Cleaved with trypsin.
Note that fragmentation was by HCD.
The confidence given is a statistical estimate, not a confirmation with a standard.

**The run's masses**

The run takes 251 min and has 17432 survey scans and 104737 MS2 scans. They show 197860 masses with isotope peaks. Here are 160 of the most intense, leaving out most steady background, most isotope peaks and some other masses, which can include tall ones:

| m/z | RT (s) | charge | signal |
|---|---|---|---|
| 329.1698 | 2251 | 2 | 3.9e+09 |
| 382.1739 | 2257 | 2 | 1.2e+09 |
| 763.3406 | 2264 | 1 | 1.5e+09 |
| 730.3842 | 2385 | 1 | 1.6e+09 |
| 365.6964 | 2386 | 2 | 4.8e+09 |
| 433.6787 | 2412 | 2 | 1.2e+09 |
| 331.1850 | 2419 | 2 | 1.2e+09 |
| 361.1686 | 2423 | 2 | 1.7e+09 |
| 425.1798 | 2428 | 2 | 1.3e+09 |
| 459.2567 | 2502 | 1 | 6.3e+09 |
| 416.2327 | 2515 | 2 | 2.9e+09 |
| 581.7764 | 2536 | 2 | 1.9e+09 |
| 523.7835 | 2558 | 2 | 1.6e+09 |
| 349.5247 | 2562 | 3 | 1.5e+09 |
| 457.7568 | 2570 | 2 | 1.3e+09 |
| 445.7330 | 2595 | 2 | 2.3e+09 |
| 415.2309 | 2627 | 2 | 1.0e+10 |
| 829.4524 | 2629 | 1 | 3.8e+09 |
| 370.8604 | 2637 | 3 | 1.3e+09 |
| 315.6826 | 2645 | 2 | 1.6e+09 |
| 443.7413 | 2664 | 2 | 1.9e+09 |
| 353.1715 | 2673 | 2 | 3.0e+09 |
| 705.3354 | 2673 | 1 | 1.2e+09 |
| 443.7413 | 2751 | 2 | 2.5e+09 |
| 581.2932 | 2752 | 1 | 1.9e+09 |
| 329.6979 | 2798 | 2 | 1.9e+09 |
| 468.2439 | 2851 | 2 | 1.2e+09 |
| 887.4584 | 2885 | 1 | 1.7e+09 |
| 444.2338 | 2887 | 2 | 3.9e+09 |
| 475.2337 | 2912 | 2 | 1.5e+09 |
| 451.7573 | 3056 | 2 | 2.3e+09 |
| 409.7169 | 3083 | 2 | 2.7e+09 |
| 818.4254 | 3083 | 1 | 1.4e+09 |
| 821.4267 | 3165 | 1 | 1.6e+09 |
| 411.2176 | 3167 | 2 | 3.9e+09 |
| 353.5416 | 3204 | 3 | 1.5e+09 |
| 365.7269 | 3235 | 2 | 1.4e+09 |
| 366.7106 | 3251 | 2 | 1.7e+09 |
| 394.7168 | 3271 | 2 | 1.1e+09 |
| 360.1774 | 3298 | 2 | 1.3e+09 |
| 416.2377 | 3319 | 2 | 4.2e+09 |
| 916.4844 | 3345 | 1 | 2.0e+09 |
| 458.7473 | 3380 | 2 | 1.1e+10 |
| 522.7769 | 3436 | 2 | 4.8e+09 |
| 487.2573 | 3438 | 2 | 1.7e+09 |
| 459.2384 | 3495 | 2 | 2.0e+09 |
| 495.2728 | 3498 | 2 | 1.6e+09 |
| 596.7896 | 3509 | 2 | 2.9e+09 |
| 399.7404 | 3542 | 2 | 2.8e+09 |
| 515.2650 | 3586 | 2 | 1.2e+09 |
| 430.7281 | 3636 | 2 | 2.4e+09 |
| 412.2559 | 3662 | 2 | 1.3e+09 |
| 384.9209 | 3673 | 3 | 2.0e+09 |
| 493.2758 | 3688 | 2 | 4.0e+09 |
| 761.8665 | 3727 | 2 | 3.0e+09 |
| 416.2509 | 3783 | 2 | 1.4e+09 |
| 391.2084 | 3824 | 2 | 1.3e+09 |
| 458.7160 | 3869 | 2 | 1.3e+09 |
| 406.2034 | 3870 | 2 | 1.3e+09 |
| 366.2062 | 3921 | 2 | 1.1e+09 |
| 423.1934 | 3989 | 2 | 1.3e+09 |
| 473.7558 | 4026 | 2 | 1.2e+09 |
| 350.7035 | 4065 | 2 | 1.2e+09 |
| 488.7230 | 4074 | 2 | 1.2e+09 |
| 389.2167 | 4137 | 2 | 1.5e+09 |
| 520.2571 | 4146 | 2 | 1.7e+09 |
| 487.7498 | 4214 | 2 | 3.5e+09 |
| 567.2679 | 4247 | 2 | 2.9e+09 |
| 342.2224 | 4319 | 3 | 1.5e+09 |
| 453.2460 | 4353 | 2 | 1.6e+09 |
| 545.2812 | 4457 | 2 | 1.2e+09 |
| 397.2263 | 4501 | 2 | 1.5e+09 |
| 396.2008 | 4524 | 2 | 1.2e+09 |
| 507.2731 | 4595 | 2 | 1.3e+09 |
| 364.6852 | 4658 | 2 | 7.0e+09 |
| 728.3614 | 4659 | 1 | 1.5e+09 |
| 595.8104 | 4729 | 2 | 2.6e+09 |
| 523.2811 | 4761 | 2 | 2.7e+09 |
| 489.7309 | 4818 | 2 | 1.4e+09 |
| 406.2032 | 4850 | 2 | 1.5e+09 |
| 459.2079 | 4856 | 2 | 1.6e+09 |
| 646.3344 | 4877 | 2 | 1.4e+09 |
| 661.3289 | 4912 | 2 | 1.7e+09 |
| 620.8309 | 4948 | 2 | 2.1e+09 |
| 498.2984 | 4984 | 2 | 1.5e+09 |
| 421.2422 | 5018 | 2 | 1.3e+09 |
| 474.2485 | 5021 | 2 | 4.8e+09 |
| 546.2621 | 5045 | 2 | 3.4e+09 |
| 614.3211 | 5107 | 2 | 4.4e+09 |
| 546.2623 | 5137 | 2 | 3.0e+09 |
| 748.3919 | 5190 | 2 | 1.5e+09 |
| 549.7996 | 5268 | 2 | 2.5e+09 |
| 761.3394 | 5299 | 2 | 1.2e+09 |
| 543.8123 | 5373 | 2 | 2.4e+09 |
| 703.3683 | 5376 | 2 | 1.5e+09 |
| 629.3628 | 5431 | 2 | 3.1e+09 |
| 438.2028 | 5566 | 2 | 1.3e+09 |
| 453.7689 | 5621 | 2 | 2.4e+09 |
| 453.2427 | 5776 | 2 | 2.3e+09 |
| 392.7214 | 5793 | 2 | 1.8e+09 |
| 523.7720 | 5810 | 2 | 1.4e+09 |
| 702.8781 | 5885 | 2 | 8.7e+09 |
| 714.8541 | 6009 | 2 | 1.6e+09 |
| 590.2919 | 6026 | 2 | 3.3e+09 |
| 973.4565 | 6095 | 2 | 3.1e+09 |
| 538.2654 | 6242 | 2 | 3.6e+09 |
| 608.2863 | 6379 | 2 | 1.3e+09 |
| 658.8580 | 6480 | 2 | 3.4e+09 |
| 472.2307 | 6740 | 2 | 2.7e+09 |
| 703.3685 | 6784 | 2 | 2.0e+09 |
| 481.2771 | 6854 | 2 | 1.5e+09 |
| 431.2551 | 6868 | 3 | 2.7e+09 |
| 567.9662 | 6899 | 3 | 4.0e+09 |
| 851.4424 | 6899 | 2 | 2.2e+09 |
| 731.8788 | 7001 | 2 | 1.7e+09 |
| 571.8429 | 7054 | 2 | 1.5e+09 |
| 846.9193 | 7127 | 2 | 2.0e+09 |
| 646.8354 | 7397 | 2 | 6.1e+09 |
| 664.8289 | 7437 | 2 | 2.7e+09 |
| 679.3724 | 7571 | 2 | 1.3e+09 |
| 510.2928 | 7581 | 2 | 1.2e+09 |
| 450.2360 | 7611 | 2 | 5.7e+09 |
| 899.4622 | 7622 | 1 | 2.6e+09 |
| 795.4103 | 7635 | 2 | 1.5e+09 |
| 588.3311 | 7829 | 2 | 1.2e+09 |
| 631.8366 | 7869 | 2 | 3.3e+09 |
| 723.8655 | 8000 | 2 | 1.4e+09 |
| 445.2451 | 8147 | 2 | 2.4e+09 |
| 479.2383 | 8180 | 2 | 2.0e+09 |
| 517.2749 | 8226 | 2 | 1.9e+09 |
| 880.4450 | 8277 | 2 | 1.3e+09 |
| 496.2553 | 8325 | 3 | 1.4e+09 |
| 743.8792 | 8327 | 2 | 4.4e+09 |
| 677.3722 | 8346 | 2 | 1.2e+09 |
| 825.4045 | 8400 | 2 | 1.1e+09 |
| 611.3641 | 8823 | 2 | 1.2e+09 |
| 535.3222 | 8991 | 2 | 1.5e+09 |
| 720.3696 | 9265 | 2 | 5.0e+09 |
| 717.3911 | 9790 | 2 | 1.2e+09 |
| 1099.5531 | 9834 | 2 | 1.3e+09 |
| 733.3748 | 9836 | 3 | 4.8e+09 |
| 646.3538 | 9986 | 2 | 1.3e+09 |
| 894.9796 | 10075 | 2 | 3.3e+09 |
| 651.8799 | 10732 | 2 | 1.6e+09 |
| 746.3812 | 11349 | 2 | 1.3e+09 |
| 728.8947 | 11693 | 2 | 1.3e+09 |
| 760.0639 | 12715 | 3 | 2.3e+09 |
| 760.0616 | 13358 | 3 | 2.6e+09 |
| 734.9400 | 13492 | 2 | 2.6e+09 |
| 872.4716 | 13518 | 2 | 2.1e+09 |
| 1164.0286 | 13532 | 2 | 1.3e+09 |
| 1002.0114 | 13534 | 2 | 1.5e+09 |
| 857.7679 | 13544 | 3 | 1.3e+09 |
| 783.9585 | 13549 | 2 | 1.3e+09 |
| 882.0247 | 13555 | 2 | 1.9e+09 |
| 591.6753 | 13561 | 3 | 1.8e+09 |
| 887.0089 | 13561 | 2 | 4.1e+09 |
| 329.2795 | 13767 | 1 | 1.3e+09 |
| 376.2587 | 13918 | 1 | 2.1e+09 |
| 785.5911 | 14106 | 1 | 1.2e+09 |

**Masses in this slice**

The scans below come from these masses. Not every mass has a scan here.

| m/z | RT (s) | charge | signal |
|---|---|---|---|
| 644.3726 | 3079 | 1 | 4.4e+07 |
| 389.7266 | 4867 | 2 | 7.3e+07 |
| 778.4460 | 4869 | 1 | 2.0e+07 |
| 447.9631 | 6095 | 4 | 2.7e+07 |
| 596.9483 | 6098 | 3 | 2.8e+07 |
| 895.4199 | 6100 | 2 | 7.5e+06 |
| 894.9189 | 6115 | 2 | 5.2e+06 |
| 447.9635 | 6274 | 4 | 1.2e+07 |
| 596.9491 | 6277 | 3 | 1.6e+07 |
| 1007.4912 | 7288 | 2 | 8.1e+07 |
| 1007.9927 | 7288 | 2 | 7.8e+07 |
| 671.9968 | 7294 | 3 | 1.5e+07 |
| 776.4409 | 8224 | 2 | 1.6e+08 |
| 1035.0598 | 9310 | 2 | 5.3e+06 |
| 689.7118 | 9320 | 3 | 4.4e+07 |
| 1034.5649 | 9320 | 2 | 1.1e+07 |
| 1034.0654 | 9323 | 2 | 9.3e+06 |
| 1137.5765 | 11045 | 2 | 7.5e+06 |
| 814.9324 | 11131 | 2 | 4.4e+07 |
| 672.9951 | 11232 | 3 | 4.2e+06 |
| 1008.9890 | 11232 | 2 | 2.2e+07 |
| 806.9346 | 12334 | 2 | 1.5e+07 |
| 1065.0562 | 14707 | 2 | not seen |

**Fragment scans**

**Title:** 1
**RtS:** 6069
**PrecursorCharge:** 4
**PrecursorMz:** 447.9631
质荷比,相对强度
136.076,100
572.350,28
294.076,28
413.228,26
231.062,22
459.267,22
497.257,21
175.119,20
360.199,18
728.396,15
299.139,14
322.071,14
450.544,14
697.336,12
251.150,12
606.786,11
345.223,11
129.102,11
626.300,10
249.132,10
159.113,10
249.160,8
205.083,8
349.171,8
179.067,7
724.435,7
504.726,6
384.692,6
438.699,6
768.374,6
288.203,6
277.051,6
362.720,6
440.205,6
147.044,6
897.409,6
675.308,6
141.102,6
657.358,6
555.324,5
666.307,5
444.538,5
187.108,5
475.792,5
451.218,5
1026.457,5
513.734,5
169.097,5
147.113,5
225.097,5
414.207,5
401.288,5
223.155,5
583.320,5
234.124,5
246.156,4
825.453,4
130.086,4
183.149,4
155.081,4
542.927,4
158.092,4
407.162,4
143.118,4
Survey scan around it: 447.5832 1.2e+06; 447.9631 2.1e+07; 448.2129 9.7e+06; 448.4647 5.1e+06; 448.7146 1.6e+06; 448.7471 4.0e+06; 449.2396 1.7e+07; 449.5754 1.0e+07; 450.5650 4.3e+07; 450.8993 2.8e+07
Proposed peptides:
1. YYLHSLDEAAEHNAR [99%]
Annotated peaks:
136.076	imm(Y)
158.092	y1-NH3
175.119	y1
223.155	internal LH-CO
225.097	internal HS
246.156	y2
249.132	y4^2
251.150	internal LH
299.139	a2
349.171	y6^2
360.199	y3
384.692	y7^2
414.207	internal YLH
450.544	y12^3
497.257	y4
606.786	y11^2
626.300	y5
666.307	y12-H2O^2
675.308	y12^2
697.336	y6
768.374	y7
897.409	y8

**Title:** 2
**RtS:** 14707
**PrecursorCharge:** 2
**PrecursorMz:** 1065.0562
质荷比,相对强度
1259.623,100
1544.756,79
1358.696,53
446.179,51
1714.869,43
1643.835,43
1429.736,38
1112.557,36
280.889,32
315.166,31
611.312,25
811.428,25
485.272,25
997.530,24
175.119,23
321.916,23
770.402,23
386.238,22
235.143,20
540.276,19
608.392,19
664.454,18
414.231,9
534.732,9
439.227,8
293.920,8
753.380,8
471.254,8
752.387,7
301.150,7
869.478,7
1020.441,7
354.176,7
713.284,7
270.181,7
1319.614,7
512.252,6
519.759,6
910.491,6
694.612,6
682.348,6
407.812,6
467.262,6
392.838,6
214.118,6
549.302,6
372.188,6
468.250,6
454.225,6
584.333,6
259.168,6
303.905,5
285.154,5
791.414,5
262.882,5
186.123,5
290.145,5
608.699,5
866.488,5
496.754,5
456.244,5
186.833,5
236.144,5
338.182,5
Proposed peptides:
1. LSNVAVDAVFDSVSIATTYR selected as M+1 [99%]
Annotated peaks:
175.119	y1
186.123	internal NV-CO
214.118	internal NV
270.181	internal VAV
285.154	internal NVA
301.150	internal SNV
315.166	b3
338.182	y2
372.188	internal SNVA
386.238	a4
414.231	b4
439.227	y3
467.262	b5-H2O
468.250	b5-NH3
485.272	b5
540.276	y4
584.333	b6
611.312	y5
682.348	b7-NH3
752.387	b8-H2O
753.380	b8-NH3
770.402	b8
811.428	y7
869.478	b9
910.491	y8
997.530	y9
1112.557	y10
1259.623	y11
1358.696	y12
1429.736	y13
1544.756	y14
1643.835	y15
1714.869	y16

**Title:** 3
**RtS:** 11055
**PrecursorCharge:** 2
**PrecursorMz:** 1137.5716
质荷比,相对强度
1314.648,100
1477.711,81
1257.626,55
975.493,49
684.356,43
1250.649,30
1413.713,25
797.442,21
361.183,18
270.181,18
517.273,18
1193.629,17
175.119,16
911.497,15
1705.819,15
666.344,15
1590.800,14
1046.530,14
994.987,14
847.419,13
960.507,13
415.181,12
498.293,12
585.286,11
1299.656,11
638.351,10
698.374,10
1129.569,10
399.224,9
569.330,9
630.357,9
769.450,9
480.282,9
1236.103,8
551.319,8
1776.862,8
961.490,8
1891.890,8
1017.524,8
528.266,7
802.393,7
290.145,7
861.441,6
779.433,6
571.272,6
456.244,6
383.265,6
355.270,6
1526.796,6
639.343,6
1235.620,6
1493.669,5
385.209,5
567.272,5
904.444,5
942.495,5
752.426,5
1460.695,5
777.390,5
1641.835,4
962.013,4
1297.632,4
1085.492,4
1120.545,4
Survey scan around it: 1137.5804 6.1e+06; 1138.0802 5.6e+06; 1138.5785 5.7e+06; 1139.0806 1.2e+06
Proposed peptides:
1. VGLLDADIYGPNAPTM[+15.9949]LGVADR [99%]
Annotated peaks:
175.119	y1
270.181	b3
290.145	y2
355.270	a4
361.183	y3
383.265	b4
399.224	internal GLLD
415.181	internal LDAD
480.282	b5-H2O
498.293	b5
517.273	y5
551.319	b6-H2O
569.330	b6
630.357	y6
666.344	b7-H2O
684.356	b7
769.450	a8
777.390	y7
779.433	b8-H2O
797.442	b8
911.497	y9-CH4SO
942.495	b9-H2O
960.507	b9
975.493	y9
1017.524	b10
1046.530	y10
1193.629	y12-CH4SO
1250.649	y13-CH4SO
1257.626	y12
1297.632	y13-NH3
1299.656	b13
1314.648	y13
1413.713	y14-CH4SO
1460.695	y14-NH3
1477.711	y14
1526.796	y15-CH4SO
1590.800	y15
1641.835	y16-CH4SO
1705.819	y16
1776.862	y17
1891.890	y18

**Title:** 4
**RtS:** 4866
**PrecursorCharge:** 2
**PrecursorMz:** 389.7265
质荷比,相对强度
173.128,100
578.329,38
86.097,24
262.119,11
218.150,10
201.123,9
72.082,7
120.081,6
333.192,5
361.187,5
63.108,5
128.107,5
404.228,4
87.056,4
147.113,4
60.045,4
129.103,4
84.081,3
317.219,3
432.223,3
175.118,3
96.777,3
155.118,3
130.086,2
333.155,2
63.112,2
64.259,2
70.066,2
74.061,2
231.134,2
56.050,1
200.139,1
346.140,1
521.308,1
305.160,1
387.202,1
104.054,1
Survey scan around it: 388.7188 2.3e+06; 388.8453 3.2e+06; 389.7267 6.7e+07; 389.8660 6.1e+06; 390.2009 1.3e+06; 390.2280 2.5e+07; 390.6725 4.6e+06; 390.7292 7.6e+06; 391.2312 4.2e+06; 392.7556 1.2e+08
Proposed peptides:
1. SIGGFVAK [99%]
Annotated peaks:
60.045	a1
72.082	imm(V)
84.081	imm(K-NH3)
86.097	imm(L/I)
120.081	imm(F)
129.103	y1-H2O
130.086	y1-NH3
147.113	y1
173.128	a2
200.139	y2-H2O
201.123	b2
218.150	y2
262.119	internal GGF
317.219	y3
361.187	internal GGFV
521.308	y5
578.329	y6

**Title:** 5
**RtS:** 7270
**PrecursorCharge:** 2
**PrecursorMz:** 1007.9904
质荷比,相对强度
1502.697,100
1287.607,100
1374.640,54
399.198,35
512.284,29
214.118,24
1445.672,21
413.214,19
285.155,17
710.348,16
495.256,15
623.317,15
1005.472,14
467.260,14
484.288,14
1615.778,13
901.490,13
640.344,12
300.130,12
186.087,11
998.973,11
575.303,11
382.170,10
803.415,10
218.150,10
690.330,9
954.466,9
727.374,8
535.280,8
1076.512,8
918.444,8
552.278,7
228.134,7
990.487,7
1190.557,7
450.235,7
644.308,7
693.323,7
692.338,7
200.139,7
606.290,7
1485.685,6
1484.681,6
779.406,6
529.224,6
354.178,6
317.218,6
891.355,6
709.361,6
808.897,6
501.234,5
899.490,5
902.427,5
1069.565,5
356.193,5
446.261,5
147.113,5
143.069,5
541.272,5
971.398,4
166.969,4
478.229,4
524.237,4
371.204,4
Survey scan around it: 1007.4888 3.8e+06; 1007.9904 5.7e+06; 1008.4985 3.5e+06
Proposed peptides:
1. VNANIGASPNASDLDEEVAK selected as M+1 [99%]
Annotated peaks:
147.113	y1
186.087	internal NA
200.139	y2-H2O
214.118	b2
218.150	y2
228.134	internal NI
285.155	b3
300.130	internal NAN
317.218	y3
356.193	internal ANIG
371.204	a4
382.170	b4-NH3
399.198	b4
413.214	internal NANI
446.261	y4
484.288	a5
495.256	b5-NH3
512.284	b5
552.278	b6-NH3
575.303	y5
623.317	b7-NH3
640.344	b7
644.308	y12^2
690.330	y6
709.361	b8-H2O
710.348	b8-NH3
727.374	b8
803.415	y7
918.444	y8
998.973	parent-NH3^2
1005.472	y9
1076.512	y10
1190.557	y11
1287.607	y12
1374.640	y13
1445.672	y14
1484.681	y15-H2O
1485.685	y15-H2O+i
1502.697	y15
1615.778	y16

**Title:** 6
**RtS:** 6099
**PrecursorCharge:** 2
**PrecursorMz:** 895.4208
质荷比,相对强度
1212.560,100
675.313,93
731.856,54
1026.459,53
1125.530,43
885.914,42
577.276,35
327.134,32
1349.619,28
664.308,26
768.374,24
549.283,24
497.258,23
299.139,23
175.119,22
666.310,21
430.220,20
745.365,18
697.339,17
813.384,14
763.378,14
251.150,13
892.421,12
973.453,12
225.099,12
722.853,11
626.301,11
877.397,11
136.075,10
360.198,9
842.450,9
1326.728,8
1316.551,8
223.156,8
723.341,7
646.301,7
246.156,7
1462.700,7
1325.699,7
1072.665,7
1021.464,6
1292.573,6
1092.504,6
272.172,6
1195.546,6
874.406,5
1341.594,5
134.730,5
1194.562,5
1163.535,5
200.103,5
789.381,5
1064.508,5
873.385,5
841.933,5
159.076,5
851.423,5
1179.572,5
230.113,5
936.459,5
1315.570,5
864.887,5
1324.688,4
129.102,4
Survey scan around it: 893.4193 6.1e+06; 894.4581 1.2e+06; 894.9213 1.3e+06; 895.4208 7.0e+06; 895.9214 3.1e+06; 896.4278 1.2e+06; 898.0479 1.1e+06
Proposed peptides:
1. YYLHSLDEAAEHNAR selected as M+1 [99%]
Annotated peaks:
136.075	imm(Y)
175.119	y1
223.156	internal LH-CO
225.099	internal HS
246.156	y2
251.150	internal LH
299.139	a2
327.134	b2
360.198	y3
497.258	y4
549.283	a4
577.276	b4
626.301	y5
646.301	b5-H2O
664.308	b5
666.310	y12-H2O^2
675.313	y12^2
697.339	y6
722.853	y13-H2O^2
723.341	y13-NH3^2
731.856	y13^2
768.374	y7
813.384	y14^2
874.406	b7-H2O
885.914	parent-H2O^2
892.421	b7
1021.464	b8
1064.508	a9
1092.504	b9
1125.530	y10
1163.535	b10
1212.560	y11
1292.573	b11
1349.619	y12
1462.700	y13

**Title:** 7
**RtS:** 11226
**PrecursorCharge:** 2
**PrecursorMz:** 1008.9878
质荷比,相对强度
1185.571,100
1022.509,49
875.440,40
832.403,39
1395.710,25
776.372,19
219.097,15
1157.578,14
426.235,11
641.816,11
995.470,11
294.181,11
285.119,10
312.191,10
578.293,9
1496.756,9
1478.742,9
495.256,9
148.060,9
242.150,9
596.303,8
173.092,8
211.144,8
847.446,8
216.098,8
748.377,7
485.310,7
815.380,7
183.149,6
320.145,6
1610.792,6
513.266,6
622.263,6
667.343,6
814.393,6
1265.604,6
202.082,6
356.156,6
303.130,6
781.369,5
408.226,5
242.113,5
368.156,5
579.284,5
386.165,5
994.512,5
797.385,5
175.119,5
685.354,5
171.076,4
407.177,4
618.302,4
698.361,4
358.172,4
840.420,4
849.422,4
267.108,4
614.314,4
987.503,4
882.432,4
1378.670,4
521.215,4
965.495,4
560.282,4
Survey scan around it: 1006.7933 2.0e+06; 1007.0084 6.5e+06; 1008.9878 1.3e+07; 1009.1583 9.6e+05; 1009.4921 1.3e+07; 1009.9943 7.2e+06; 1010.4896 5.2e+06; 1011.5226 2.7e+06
Proposed peptides:
1. GALYYAHVFYPLTNSTAE [99%]
Annotated peaks:
148.060	y1
173.092	internal TA
183.149	internal PL-CO
202.082	internal NS
211.144	internal PL
216.098	internal TN
219.097	y2
242.150	b3
285.119	internal TNS-H2O
294.181	internal PLT-H2O
303.130	internal TNS
312.191	internal PLT
320.145	y3
407.177	y4
426.235	internal PLTN
513.266	internal PLTNS
521.215	y5
614.314	internal PLTNST
622.263	y6
641.816	b11^2
698.361	b12^2
748.377	a7
776.372	b7
797.385	b14-NH3^2
814.393	y8-H2O
815.380	y8-NH3
832.403	y8
840.420	b15-H2O^2
847.446	a8
849.422	b15^2
875.440	b8
994.512	a9
995.470	y9
1022.509	b9
1157.578	a10
1185.571	b10
1378.670	y12
1395.710	b12
1478.742	b13-H2O
1496.756	b13
1610.792	b14

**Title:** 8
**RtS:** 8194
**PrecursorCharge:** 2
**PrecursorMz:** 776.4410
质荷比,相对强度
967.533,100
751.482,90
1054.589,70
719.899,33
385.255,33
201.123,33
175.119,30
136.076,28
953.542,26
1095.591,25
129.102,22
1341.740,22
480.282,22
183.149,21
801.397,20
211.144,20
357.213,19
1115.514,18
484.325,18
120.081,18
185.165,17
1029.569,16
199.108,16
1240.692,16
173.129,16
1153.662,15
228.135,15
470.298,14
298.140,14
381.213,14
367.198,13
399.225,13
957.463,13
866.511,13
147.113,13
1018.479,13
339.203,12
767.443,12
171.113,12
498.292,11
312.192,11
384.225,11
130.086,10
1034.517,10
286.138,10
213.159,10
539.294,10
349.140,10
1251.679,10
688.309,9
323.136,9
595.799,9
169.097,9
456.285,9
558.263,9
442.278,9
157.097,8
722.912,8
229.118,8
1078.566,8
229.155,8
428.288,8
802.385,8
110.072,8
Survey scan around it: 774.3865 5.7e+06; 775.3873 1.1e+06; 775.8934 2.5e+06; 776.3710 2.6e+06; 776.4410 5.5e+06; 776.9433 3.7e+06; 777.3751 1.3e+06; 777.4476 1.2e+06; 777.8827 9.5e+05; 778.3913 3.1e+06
Proposed peptides:
1. LPTSVTSDPAVVPLR [99%]
Annotated peaks:
169.097	internal PA
171.113	internal AV
173.129	internal VT-CO
175.119	y1
183.149	a2
199.108	internal PT
201.123	internal VT
211.144	b2
286.138	internal PTS
312.192	b3
381.213	b4-H2O
385.255	y3
399.225	b4
470.298	a5
480.282	b5-H2O
484.325	y4
498.292	b5
719.899	y14^2
751.482	y7
767.443	parent-H2O^2
801.397	b8
866.511	y8
953.542	y9
1054.589	y10
1153.662	y11
1240.692	y12
1341.740	y13

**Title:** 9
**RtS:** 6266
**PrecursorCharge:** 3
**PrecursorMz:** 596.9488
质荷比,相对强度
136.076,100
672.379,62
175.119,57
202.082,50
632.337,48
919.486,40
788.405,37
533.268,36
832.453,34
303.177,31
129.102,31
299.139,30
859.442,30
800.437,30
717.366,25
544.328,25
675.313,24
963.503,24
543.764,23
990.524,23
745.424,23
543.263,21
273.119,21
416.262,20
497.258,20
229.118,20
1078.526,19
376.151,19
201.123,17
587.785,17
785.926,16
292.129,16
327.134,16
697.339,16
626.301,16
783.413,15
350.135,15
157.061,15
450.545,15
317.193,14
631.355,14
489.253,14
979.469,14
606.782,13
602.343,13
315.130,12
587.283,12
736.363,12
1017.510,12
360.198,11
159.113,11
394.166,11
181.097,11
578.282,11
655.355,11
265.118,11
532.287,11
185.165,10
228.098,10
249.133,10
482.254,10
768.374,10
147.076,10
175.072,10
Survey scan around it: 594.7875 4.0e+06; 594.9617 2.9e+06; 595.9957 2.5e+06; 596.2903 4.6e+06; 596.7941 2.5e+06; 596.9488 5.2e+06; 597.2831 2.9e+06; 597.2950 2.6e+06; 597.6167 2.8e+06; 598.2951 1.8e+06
Same neutral mass as scan 1, at another charge, but 3 min later. Shared peaks include that scan's y4, y4^2, y5, y6, y7, y11^2, y12^2 and y12^3.
Proposed peptides:
1. YYLHSLDEAAEHNAR [99%]
Annotated peaks:
136.076	imm(Y)
175.119	y1
249.133	y4^2
299.139	a2
327.134	b2
360.198	y3
450.545	y12^3
497.258	y4
606.782	y11^2
626.301	y5
675.313	y12^2
697.339	y6
768.374	y7

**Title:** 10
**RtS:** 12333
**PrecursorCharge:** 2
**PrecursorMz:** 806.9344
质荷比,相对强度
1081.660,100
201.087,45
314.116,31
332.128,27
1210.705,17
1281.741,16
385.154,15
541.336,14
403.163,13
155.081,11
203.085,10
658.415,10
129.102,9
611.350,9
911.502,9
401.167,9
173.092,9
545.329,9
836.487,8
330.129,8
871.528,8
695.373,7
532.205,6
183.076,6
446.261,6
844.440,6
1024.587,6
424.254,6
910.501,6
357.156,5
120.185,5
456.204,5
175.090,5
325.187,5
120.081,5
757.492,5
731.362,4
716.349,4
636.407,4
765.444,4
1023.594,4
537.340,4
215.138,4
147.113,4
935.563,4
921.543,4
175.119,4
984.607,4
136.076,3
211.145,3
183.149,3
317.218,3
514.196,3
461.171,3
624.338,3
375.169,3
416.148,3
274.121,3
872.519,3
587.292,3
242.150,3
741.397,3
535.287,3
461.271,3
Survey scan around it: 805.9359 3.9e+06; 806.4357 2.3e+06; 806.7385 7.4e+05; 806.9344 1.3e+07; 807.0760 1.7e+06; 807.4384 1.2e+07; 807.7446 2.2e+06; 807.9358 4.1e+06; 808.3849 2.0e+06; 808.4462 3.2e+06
Proposed peptides:
1. EAMAEPLNVIVEAVK [99%]
Annotated peaks:
129.102	y1-H2O
147.113	y1
173.092	a2
175.090	internal AM-CO
183.076	b2-H2O
183.149	internal PL-CO
201.087	b2
203.085	internal AM
211.145	internal PL
274.121	internal AMA
314.116	b3-H2O
317.218	y3
325.187	internal PLN
332.128	b3
375.169	a4
385.154	b4-H2O
403.163	b4
424.254	internal PLNV
446.261	y4
514.196	b5-H2O
532.205	b5
537.340	internal PLNVI
541.336	y10^2
545.329	y5
636.407	internal PLNVIV
658.415	y6
871.528	y8
872.519	y8+i
984.607	y9
1081.660	y10
1210.705	y11
1281.741	y12

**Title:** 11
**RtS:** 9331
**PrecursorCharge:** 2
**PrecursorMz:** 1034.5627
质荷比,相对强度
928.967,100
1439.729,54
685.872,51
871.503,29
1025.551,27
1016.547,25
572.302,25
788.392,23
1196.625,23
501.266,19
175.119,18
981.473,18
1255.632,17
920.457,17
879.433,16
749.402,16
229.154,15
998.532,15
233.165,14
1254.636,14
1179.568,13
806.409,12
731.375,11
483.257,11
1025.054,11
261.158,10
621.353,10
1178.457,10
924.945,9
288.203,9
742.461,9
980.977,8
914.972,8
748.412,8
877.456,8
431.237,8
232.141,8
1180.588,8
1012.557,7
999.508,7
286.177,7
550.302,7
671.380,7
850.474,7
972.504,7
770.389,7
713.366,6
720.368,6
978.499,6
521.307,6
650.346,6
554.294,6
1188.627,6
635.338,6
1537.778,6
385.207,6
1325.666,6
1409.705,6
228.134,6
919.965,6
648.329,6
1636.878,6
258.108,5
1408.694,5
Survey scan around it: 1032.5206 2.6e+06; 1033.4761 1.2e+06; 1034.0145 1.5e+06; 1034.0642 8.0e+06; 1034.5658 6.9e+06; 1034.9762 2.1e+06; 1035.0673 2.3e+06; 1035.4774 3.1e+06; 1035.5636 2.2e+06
Proposed peptides:
1. IAAVLNDERVDELVVAQGR selected as M+1 [90%]
Annotated peaks:
175.119	y1
232.141	y2
431.237	y4
483.257	b9-NH3^2
621.353	y11^2
685.872	y12^2
742.461	y7
871.503	y8
1025.054	parent-H2O^2
1025.551	parent-NH3^2
1196.625	b11
1325.666	b12
1636.878	b15

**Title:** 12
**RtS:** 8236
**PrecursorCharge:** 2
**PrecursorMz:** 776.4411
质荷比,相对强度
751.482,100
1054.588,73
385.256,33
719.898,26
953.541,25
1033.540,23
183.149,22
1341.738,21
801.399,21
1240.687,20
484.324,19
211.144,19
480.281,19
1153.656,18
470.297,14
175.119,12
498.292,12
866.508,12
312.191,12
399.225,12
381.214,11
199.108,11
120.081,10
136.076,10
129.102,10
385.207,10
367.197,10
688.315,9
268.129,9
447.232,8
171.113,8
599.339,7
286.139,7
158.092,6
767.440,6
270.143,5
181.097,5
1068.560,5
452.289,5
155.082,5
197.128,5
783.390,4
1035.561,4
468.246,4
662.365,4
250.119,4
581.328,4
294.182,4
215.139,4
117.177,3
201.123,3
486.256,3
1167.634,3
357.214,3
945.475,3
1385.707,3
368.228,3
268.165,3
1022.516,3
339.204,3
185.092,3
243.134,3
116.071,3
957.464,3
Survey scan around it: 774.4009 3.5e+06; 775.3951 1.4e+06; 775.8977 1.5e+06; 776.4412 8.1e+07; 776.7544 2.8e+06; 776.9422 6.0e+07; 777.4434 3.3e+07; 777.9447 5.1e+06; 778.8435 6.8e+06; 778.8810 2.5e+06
Same precursor as scan 8. Recurring here: that scan's y7, y8, y9, y10, y11, y12, y13 and y14^2.
Proposed peptides:
1. LPTSVTSDPAVVPLR [99%]
Annotated peaks:
158.092	y1-NH3
171.113	internal AV
175.119	y1
181.097	internal PT-H2O
183.149	a2
197.128	internal VP
199.108	internal PT
201.123	internal VT
211.144	b2
268.129	internal PTS-H2O
268.165	internal PAV
286.139	internal PTS
294.182	b3-H2O
312.191	b3
368.228	y3-NH3
381.214	b4-H2O
385.207	internal PTSV
385.256	y3
399.225	b4
470.297	a5
480.281	b5-H2O
484.324	y4
486.256	internal PTSVT
498.292	b5
581.328	b6-H2O
599.339	b6
662.365	y13-H2O^2
719.898	y14^2
751.482	y7
767.440	parent-H2O^2
783.390	b8-H2O
801.399	b8
866.508	y8
953.541	y9
1054.588	y10
1068.560	b11
1153.656	y11
1167.634	b12
1240.687	y12
1341.738	y13

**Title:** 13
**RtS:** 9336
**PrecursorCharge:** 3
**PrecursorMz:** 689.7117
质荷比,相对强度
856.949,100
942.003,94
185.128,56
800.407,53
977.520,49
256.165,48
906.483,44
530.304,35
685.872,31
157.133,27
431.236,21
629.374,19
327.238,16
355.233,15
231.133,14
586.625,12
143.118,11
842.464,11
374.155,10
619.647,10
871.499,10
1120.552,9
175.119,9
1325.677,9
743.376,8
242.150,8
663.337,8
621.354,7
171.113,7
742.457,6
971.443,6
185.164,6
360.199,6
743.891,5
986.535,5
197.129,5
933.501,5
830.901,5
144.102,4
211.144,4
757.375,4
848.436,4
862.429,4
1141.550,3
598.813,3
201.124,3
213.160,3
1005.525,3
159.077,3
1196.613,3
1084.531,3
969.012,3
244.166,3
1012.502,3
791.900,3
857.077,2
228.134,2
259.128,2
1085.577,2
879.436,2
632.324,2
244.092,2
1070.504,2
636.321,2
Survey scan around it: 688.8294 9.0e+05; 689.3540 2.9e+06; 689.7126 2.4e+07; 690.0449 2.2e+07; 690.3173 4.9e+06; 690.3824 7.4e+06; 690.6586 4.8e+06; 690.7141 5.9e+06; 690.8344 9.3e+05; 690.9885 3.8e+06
Proposed peptides:
1. IAAVLNDERVDELVVAQGR [99%]
Annotated peaks:
143.118	internal AV-CO
157.133	a2
171.113	internal AV
175.119	y1
185.128	b2
185.164	internal VL-CO
213.160	internal VL
228.134	internal LN
242.150	internal AAV
256.165	b3
327.238	a4
355.233	b4
360.199	y3
431.236	y4
530.304	y5
598.813	b11^2
621.354	y11^2
629.374	y6
663.337	b12^2
685.872	y12^2
742.457	y7
791.900	y14-NH3^2
800.407	y14^2
848.436	y15-NH3^2
856.949	y15^2
871.499	y8
906.483	y16^2
942.003	y17^2
969.012	y18-NH3^2
977.520	y18^2
986.535	y9
1325.677	b12

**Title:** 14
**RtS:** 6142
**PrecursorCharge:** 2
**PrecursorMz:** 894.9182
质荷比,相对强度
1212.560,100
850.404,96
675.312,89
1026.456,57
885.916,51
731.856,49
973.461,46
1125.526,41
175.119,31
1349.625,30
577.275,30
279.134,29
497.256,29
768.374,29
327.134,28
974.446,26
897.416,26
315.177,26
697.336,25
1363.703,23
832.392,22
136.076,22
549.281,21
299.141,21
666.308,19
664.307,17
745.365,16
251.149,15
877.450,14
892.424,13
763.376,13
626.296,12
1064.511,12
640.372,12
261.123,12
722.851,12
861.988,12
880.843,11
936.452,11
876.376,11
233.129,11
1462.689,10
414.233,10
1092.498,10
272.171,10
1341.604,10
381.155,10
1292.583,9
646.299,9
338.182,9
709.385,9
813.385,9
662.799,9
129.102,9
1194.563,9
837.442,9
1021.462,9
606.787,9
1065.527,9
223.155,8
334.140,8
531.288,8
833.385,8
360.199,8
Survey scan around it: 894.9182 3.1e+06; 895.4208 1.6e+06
Same neutral mass as scan 1, at another charge. Recurring here: that scan's y3, y4, y5, y6, y7, y8, y11^2 and y12^2.
Proposed peptides:
1. YYLHSLDEAAEHNAR [99%]
Annotated peaks:
136.076	imm(Y)
175.119	y1
223.155	internal LH-CO
251.149	internal LH
299.141	a2
327.134	b2
338.182	internal LHS
360.199	y3
381.155	internal EHN
497.256	y4
549.281	a4
577.275	b4
606.787	y11^2
626.296	y5
646.299	b5-H2O
664.307	b5
666.308	y12-H2O^2
675.312	y12^2
697.336	y6
722.851	y13-H2O^2
731.856	y13^2
768.374	y7
813.385	y14^2
885.916	parent-H2O^2
892.424	b7
897.416	y8
1021.462	b8
1064.511	a9
1065.527	a9+i
1092.498	b9
1125.526	y10
1212.560	y11
1292.583	b11
1349.625	y12
1462.689	y13

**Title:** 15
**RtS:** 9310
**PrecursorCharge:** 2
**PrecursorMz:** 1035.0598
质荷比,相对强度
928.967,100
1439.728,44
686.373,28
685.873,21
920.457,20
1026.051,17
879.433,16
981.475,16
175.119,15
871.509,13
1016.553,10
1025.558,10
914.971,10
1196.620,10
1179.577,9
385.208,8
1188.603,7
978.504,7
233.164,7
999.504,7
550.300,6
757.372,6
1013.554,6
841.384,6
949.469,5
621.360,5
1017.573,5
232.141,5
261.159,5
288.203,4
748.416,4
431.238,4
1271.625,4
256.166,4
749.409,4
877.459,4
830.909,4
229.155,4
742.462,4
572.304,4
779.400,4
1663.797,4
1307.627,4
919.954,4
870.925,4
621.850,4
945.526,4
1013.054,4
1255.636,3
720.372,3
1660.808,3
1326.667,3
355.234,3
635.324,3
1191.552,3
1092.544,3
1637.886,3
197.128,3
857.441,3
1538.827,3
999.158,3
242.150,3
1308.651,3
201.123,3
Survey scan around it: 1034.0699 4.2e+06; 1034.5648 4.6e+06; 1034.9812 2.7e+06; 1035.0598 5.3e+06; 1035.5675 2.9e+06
Proposed peptides:
1. IAAVLN[+0.9840]DERVDELVVAQGR selected as M+1 [90%]
Annotated peaks:
175.119	y1
232.141	y2
242.150	internal AAV
256.166	b3
355.234	b4
431.238	y4
621.360	y11^2
685.873	y12^2
686.373	y12^2+i
720.372	b13^2
742.462	y7
857.441	y15^2
871.509	y8
1025.558	parent-H2O^2
1026.051	parent-NH3^2
1179.577	b11-H2O
1308.651	b12-H2O
1326.667	b12
1439.728	b13
1538.827	b14
1637.886	b15

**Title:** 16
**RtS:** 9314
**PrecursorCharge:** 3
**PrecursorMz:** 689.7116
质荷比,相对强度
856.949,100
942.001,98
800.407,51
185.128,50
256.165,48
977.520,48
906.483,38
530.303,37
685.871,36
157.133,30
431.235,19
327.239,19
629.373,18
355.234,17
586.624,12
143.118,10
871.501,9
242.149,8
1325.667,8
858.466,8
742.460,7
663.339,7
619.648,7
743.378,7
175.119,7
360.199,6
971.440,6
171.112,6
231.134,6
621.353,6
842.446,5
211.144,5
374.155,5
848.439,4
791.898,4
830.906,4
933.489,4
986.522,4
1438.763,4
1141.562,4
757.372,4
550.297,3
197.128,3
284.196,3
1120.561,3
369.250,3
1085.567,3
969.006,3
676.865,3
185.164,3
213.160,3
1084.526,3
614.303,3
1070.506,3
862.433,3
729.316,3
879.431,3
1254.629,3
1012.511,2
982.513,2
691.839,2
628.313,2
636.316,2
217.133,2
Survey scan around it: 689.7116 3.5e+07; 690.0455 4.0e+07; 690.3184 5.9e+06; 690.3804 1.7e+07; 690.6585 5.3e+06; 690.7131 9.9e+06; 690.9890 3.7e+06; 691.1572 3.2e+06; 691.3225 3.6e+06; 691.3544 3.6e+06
Same precursor as scan 13 and at about the same time. Shared peaks include scan 13's y9, y11^2, y12^2, y14^2, y15^2, y16^2, y17^2 and y18^2.
Proposed peptides:
1. IAAVLNDERVDELVVAQGR [99%]
Annotated peaks:
143.118	internal AV-CO
157.133	a2
171.112	internal AV
175.119	y1
185.128	b2
185.164	internal VL-CO
213.160	internal VL
242.149	internal AAV
256.165	b3
284.196	internal AVL
327.239	a4
355.234	b4
360.199	y3
431.235	y4
530.303	y5
621.353	y11^2
629.373	y6
663.339	b12^2
676.865	y12-H2O^2
685.871	y12^2
742.460	y7
791.898	y14-NH3^2
800.407	y14^2
848.439	y15-NH3^2
856.949	y15^2
871.501	y8
906.483	y16^2
933.489	y17-NH3^2
942.001	y17^2
969.006	y18-NH3^2
977.520	y18^2
986.522	y9
1325.667	b12
1438.763	b13

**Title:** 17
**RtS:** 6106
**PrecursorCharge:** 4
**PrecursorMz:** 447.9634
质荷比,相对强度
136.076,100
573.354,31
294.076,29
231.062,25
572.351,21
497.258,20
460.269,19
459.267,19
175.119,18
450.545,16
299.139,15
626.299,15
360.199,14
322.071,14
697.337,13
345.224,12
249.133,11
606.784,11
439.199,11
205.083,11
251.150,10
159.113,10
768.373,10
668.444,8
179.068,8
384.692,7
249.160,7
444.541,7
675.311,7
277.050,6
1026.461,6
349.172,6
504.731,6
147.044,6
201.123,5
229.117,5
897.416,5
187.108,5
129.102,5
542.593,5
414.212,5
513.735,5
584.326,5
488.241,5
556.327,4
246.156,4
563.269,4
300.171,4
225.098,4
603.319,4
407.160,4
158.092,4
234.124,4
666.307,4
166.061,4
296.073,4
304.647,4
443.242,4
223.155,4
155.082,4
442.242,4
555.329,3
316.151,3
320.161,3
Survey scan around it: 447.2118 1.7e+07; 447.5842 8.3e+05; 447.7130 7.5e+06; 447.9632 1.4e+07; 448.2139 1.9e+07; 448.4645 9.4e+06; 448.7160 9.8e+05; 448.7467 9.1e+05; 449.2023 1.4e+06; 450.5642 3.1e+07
The same neutral mass as scan 9, in a different charge state, but 3 min earlier. Shared peaks include that scan's y4, y4^2, y5, y6, y7, y11^2, y12^2 and y12^3.
Proposed peptides:
1. YYLHSLDEAAEHNAR [99%]
Annotated peaks:
136.076	imm(Y)
158.092	y1-NH3
175.119	y1
201.123	internal SL
223.155	internal LH-CO
225.098	internal HS
229.117	internal LD
246.156	y2
249.133	y4^2
251.150	internal LH
299.139	a2
304.647	y5-H2O^2
316.151	internal SLD
349.172	y6^2
360.199	y3
384.692	y7^2
414.212	internal YLH
450.545	y12^3
488.241	y13^3
497.258	y4
542.593	y14^3
563.269	y10^2
606.784	y11^2
626.299	y5
666.307	y12-H2O^2
675.311	y12^2
697.337	y6
768.373	y7
897.416	y8

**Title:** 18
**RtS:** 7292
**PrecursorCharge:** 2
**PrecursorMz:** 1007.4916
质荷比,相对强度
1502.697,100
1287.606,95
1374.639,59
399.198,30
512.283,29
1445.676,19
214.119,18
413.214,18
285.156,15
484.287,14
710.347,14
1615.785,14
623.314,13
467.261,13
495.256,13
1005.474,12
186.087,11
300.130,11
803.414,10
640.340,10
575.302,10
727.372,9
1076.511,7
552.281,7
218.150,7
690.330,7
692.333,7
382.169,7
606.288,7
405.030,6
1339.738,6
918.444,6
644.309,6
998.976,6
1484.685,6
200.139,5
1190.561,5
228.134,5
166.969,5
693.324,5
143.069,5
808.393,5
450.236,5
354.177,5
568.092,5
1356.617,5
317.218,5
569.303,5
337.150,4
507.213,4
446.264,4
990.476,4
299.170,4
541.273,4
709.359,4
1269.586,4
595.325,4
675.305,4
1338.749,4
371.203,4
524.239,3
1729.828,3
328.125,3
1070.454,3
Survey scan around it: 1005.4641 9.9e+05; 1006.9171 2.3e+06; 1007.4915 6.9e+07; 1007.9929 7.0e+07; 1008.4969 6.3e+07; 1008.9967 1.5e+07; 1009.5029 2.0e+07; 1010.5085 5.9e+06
Proposed peptides:
1. VNANIGASPNASDLDEEVAK [99%]
Annotated peaks:
186.087	internal NA
200.139	y2-H2O
214.119	b2
218.150	y2
228.134	internal NI
285.156	b3
299.170	internal ANI
300.130	internal NAN
317.218	y3
371.203	a4
382.169	b4-NH3
399.198	b4
413.214	internal NANI
446.264	y4
484.287	a5
495.256	b5-NH3
512.283	b5
552.281	b6-NH3
569.303	b6
575.302	y5
623.314	b7-NH3
640.340	b7
644.309	y12^2
690.330	y6
709.359	b8-H2O
710.347	b8-NH3
727.372	b8
803.414	y7
808.393	y16^2
918.444	y8
998.976	parent-NH3^2
1005.474	y9
1076.511	y10
1190.561	y11
1269.586	y12-H2O
1287.606	y12
1356.617	y13-H2O
1374.639	y13
1445.676	y14
1484.685	y15-H2O
1502.697	y15
1615.785	y16
1729.828	y17

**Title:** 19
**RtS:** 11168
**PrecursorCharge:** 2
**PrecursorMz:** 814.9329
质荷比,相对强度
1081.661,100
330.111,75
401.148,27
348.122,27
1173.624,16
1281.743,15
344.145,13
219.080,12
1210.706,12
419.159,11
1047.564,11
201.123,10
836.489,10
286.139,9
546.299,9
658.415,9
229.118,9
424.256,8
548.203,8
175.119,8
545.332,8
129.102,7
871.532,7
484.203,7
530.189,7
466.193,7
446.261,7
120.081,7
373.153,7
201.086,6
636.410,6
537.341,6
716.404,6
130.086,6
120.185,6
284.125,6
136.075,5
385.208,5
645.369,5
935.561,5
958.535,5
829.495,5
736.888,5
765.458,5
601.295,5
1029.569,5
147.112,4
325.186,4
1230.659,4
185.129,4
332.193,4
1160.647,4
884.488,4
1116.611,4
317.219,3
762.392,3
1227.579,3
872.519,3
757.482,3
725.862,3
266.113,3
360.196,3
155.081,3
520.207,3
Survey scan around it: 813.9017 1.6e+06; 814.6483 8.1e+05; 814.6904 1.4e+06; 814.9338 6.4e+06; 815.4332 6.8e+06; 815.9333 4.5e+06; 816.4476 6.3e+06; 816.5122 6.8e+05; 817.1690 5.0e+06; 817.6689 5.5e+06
Relative to scan 10, the neutral mass is about 16.00 Da heavier. Recurring here: scan 10's y3, y4, y5, y6, y8, y10, y11 and y12. Shifted by that mass: scan 10's b3 to 348.122, b4 to 419.159, b5 to 548.203.
Proposed peptides:
1. EAM[+15.9949]AEPLNVIVEAVK [70%]
2. ESMAEPLNVIVEAVK [30%]
The evidence is split between these peptides.
Annotated peaks, assuming the first:
129.102	y1-H2O
130.086	y1-NH3
147.112	y1
201.086	b2
201.123	internal VE-CO
219.080	internal AM[+15.9949]
229.118	internal VE
284.125	b3-CH4SO
317.219	y3
325.186	internal PLN
330.111	b3-H2O
348.122	b3
401.148	b4-H2O
419.159	b4
424.256	internal PLNV
446.261	y4
484.203	b5-CH4SO
520.207	a5
530.189	b5-H2O
537.341	internal PLNVI
545.332	y5
548.203	b5
636.410	internal PLNVIV
658.415	y6
757.482	y7
871.532	y8
1081.661	y10
1210.706	y11
1281.743	y12

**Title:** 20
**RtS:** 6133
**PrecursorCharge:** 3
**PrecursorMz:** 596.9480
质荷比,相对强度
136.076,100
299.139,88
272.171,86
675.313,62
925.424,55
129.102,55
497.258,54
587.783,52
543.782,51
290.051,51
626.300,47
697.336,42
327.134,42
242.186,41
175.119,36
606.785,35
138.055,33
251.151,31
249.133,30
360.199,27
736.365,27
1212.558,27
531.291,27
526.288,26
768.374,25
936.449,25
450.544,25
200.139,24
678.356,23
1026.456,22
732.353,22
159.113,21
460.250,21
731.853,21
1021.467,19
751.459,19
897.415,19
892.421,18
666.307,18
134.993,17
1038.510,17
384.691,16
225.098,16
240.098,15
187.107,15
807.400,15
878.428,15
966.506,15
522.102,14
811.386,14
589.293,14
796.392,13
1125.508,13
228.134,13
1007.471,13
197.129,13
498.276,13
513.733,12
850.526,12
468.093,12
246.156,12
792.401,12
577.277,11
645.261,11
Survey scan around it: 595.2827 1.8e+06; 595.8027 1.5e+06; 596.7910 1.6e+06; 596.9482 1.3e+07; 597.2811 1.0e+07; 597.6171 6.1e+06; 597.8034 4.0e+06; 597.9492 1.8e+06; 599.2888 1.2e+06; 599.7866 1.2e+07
The same neutral mass as scan 14, at another charge and at about the same time. The peaks in common include scan 14's y5, y6, y7, y8, y11, y11^2, y12^2 and y13^2.
Proposed peptides:
1. YYLHSLDEAAEHNAR [99%]
Annotated peaks:
136.076	imm(Y)
175.119	y1
225.098	internal HS
246.156	y2
249.133	y4^2
251.151	internal LH
299.139	a2
327.134	b2
360.199	y3
384.691	y7^2
450.544	y12^3
497.258	y4
577.277	b4
606.785	y11^2
626.300	y5
666.307	y12-H2O^2
675.313	y12^2
697.336	y6
731.853	y13^2
732.353	y13^2+i
768.374	y7
892.421	b7
897.415	y8
1021.467	b8
1212.558	y11

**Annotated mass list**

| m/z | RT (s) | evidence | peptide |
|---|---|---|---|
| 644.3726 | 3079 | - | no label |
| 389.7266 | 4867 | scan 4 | SIGGFVAK |
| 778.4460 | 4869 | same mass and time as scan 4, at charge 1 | SIGGFVAK |
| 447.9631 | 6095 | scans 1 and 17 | YYLHSLDEAAEHNAR |
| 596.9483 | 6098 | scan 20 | YYLHSLDEAAEHNAR |
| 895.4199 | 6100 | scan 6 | YYLHSLDEAAEHNAR selected as M+1 |
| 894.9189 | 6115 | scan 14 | YYLHSLDEAAEHNAR |
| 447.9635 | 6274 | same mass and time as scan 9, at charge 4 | YYLHSLDEAAEHNAR |
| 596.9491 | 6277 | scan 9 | YYLHSLDEAAEHNAR |
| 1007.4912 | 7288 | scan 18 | VNANIGASPNASDLDEEVAK |
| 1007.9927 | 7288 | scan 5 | VNANIGASPNASDLDEEVAK selected as M+1 |
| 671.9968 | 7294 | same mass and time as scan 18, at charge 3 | VNANIGASPNASDLDEEVAK |
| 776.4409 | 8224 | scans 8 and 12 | LPTSVTSDPAVVPLR |
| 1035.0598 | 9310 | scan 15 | IAAVLN[+0.9840]DERVDELVVAQGR selected as M+1 |
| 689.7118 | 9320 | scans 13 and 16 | IAAVLNDERVDELVVAQGR |
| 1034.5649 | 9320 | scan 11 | IAAVLNDERVDELVVAQGR selected as M+1 |
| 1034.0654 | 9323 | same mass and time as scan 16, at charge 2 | IAAVLNDERVDELVVAQGR |
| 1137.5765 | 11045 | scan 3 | VGLLDADIYGPNAPTM[+15.9949]LGVADR |
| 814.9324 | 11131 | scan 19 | EAM[+15.9949]AEPLNVIVEAVK (uncertain) |
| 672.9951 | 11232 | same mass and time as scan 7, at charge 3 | GALYYAHVFYPLTNSTAE |
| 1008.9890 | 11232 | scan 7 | GALYYAHVFYPLTNSTAE |
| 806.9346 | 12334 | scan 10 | EAMAEPLNVIVEAVK |
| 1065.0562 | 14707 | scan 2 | LSNVAVDAVFDSVSIATTYR selected as M+1 |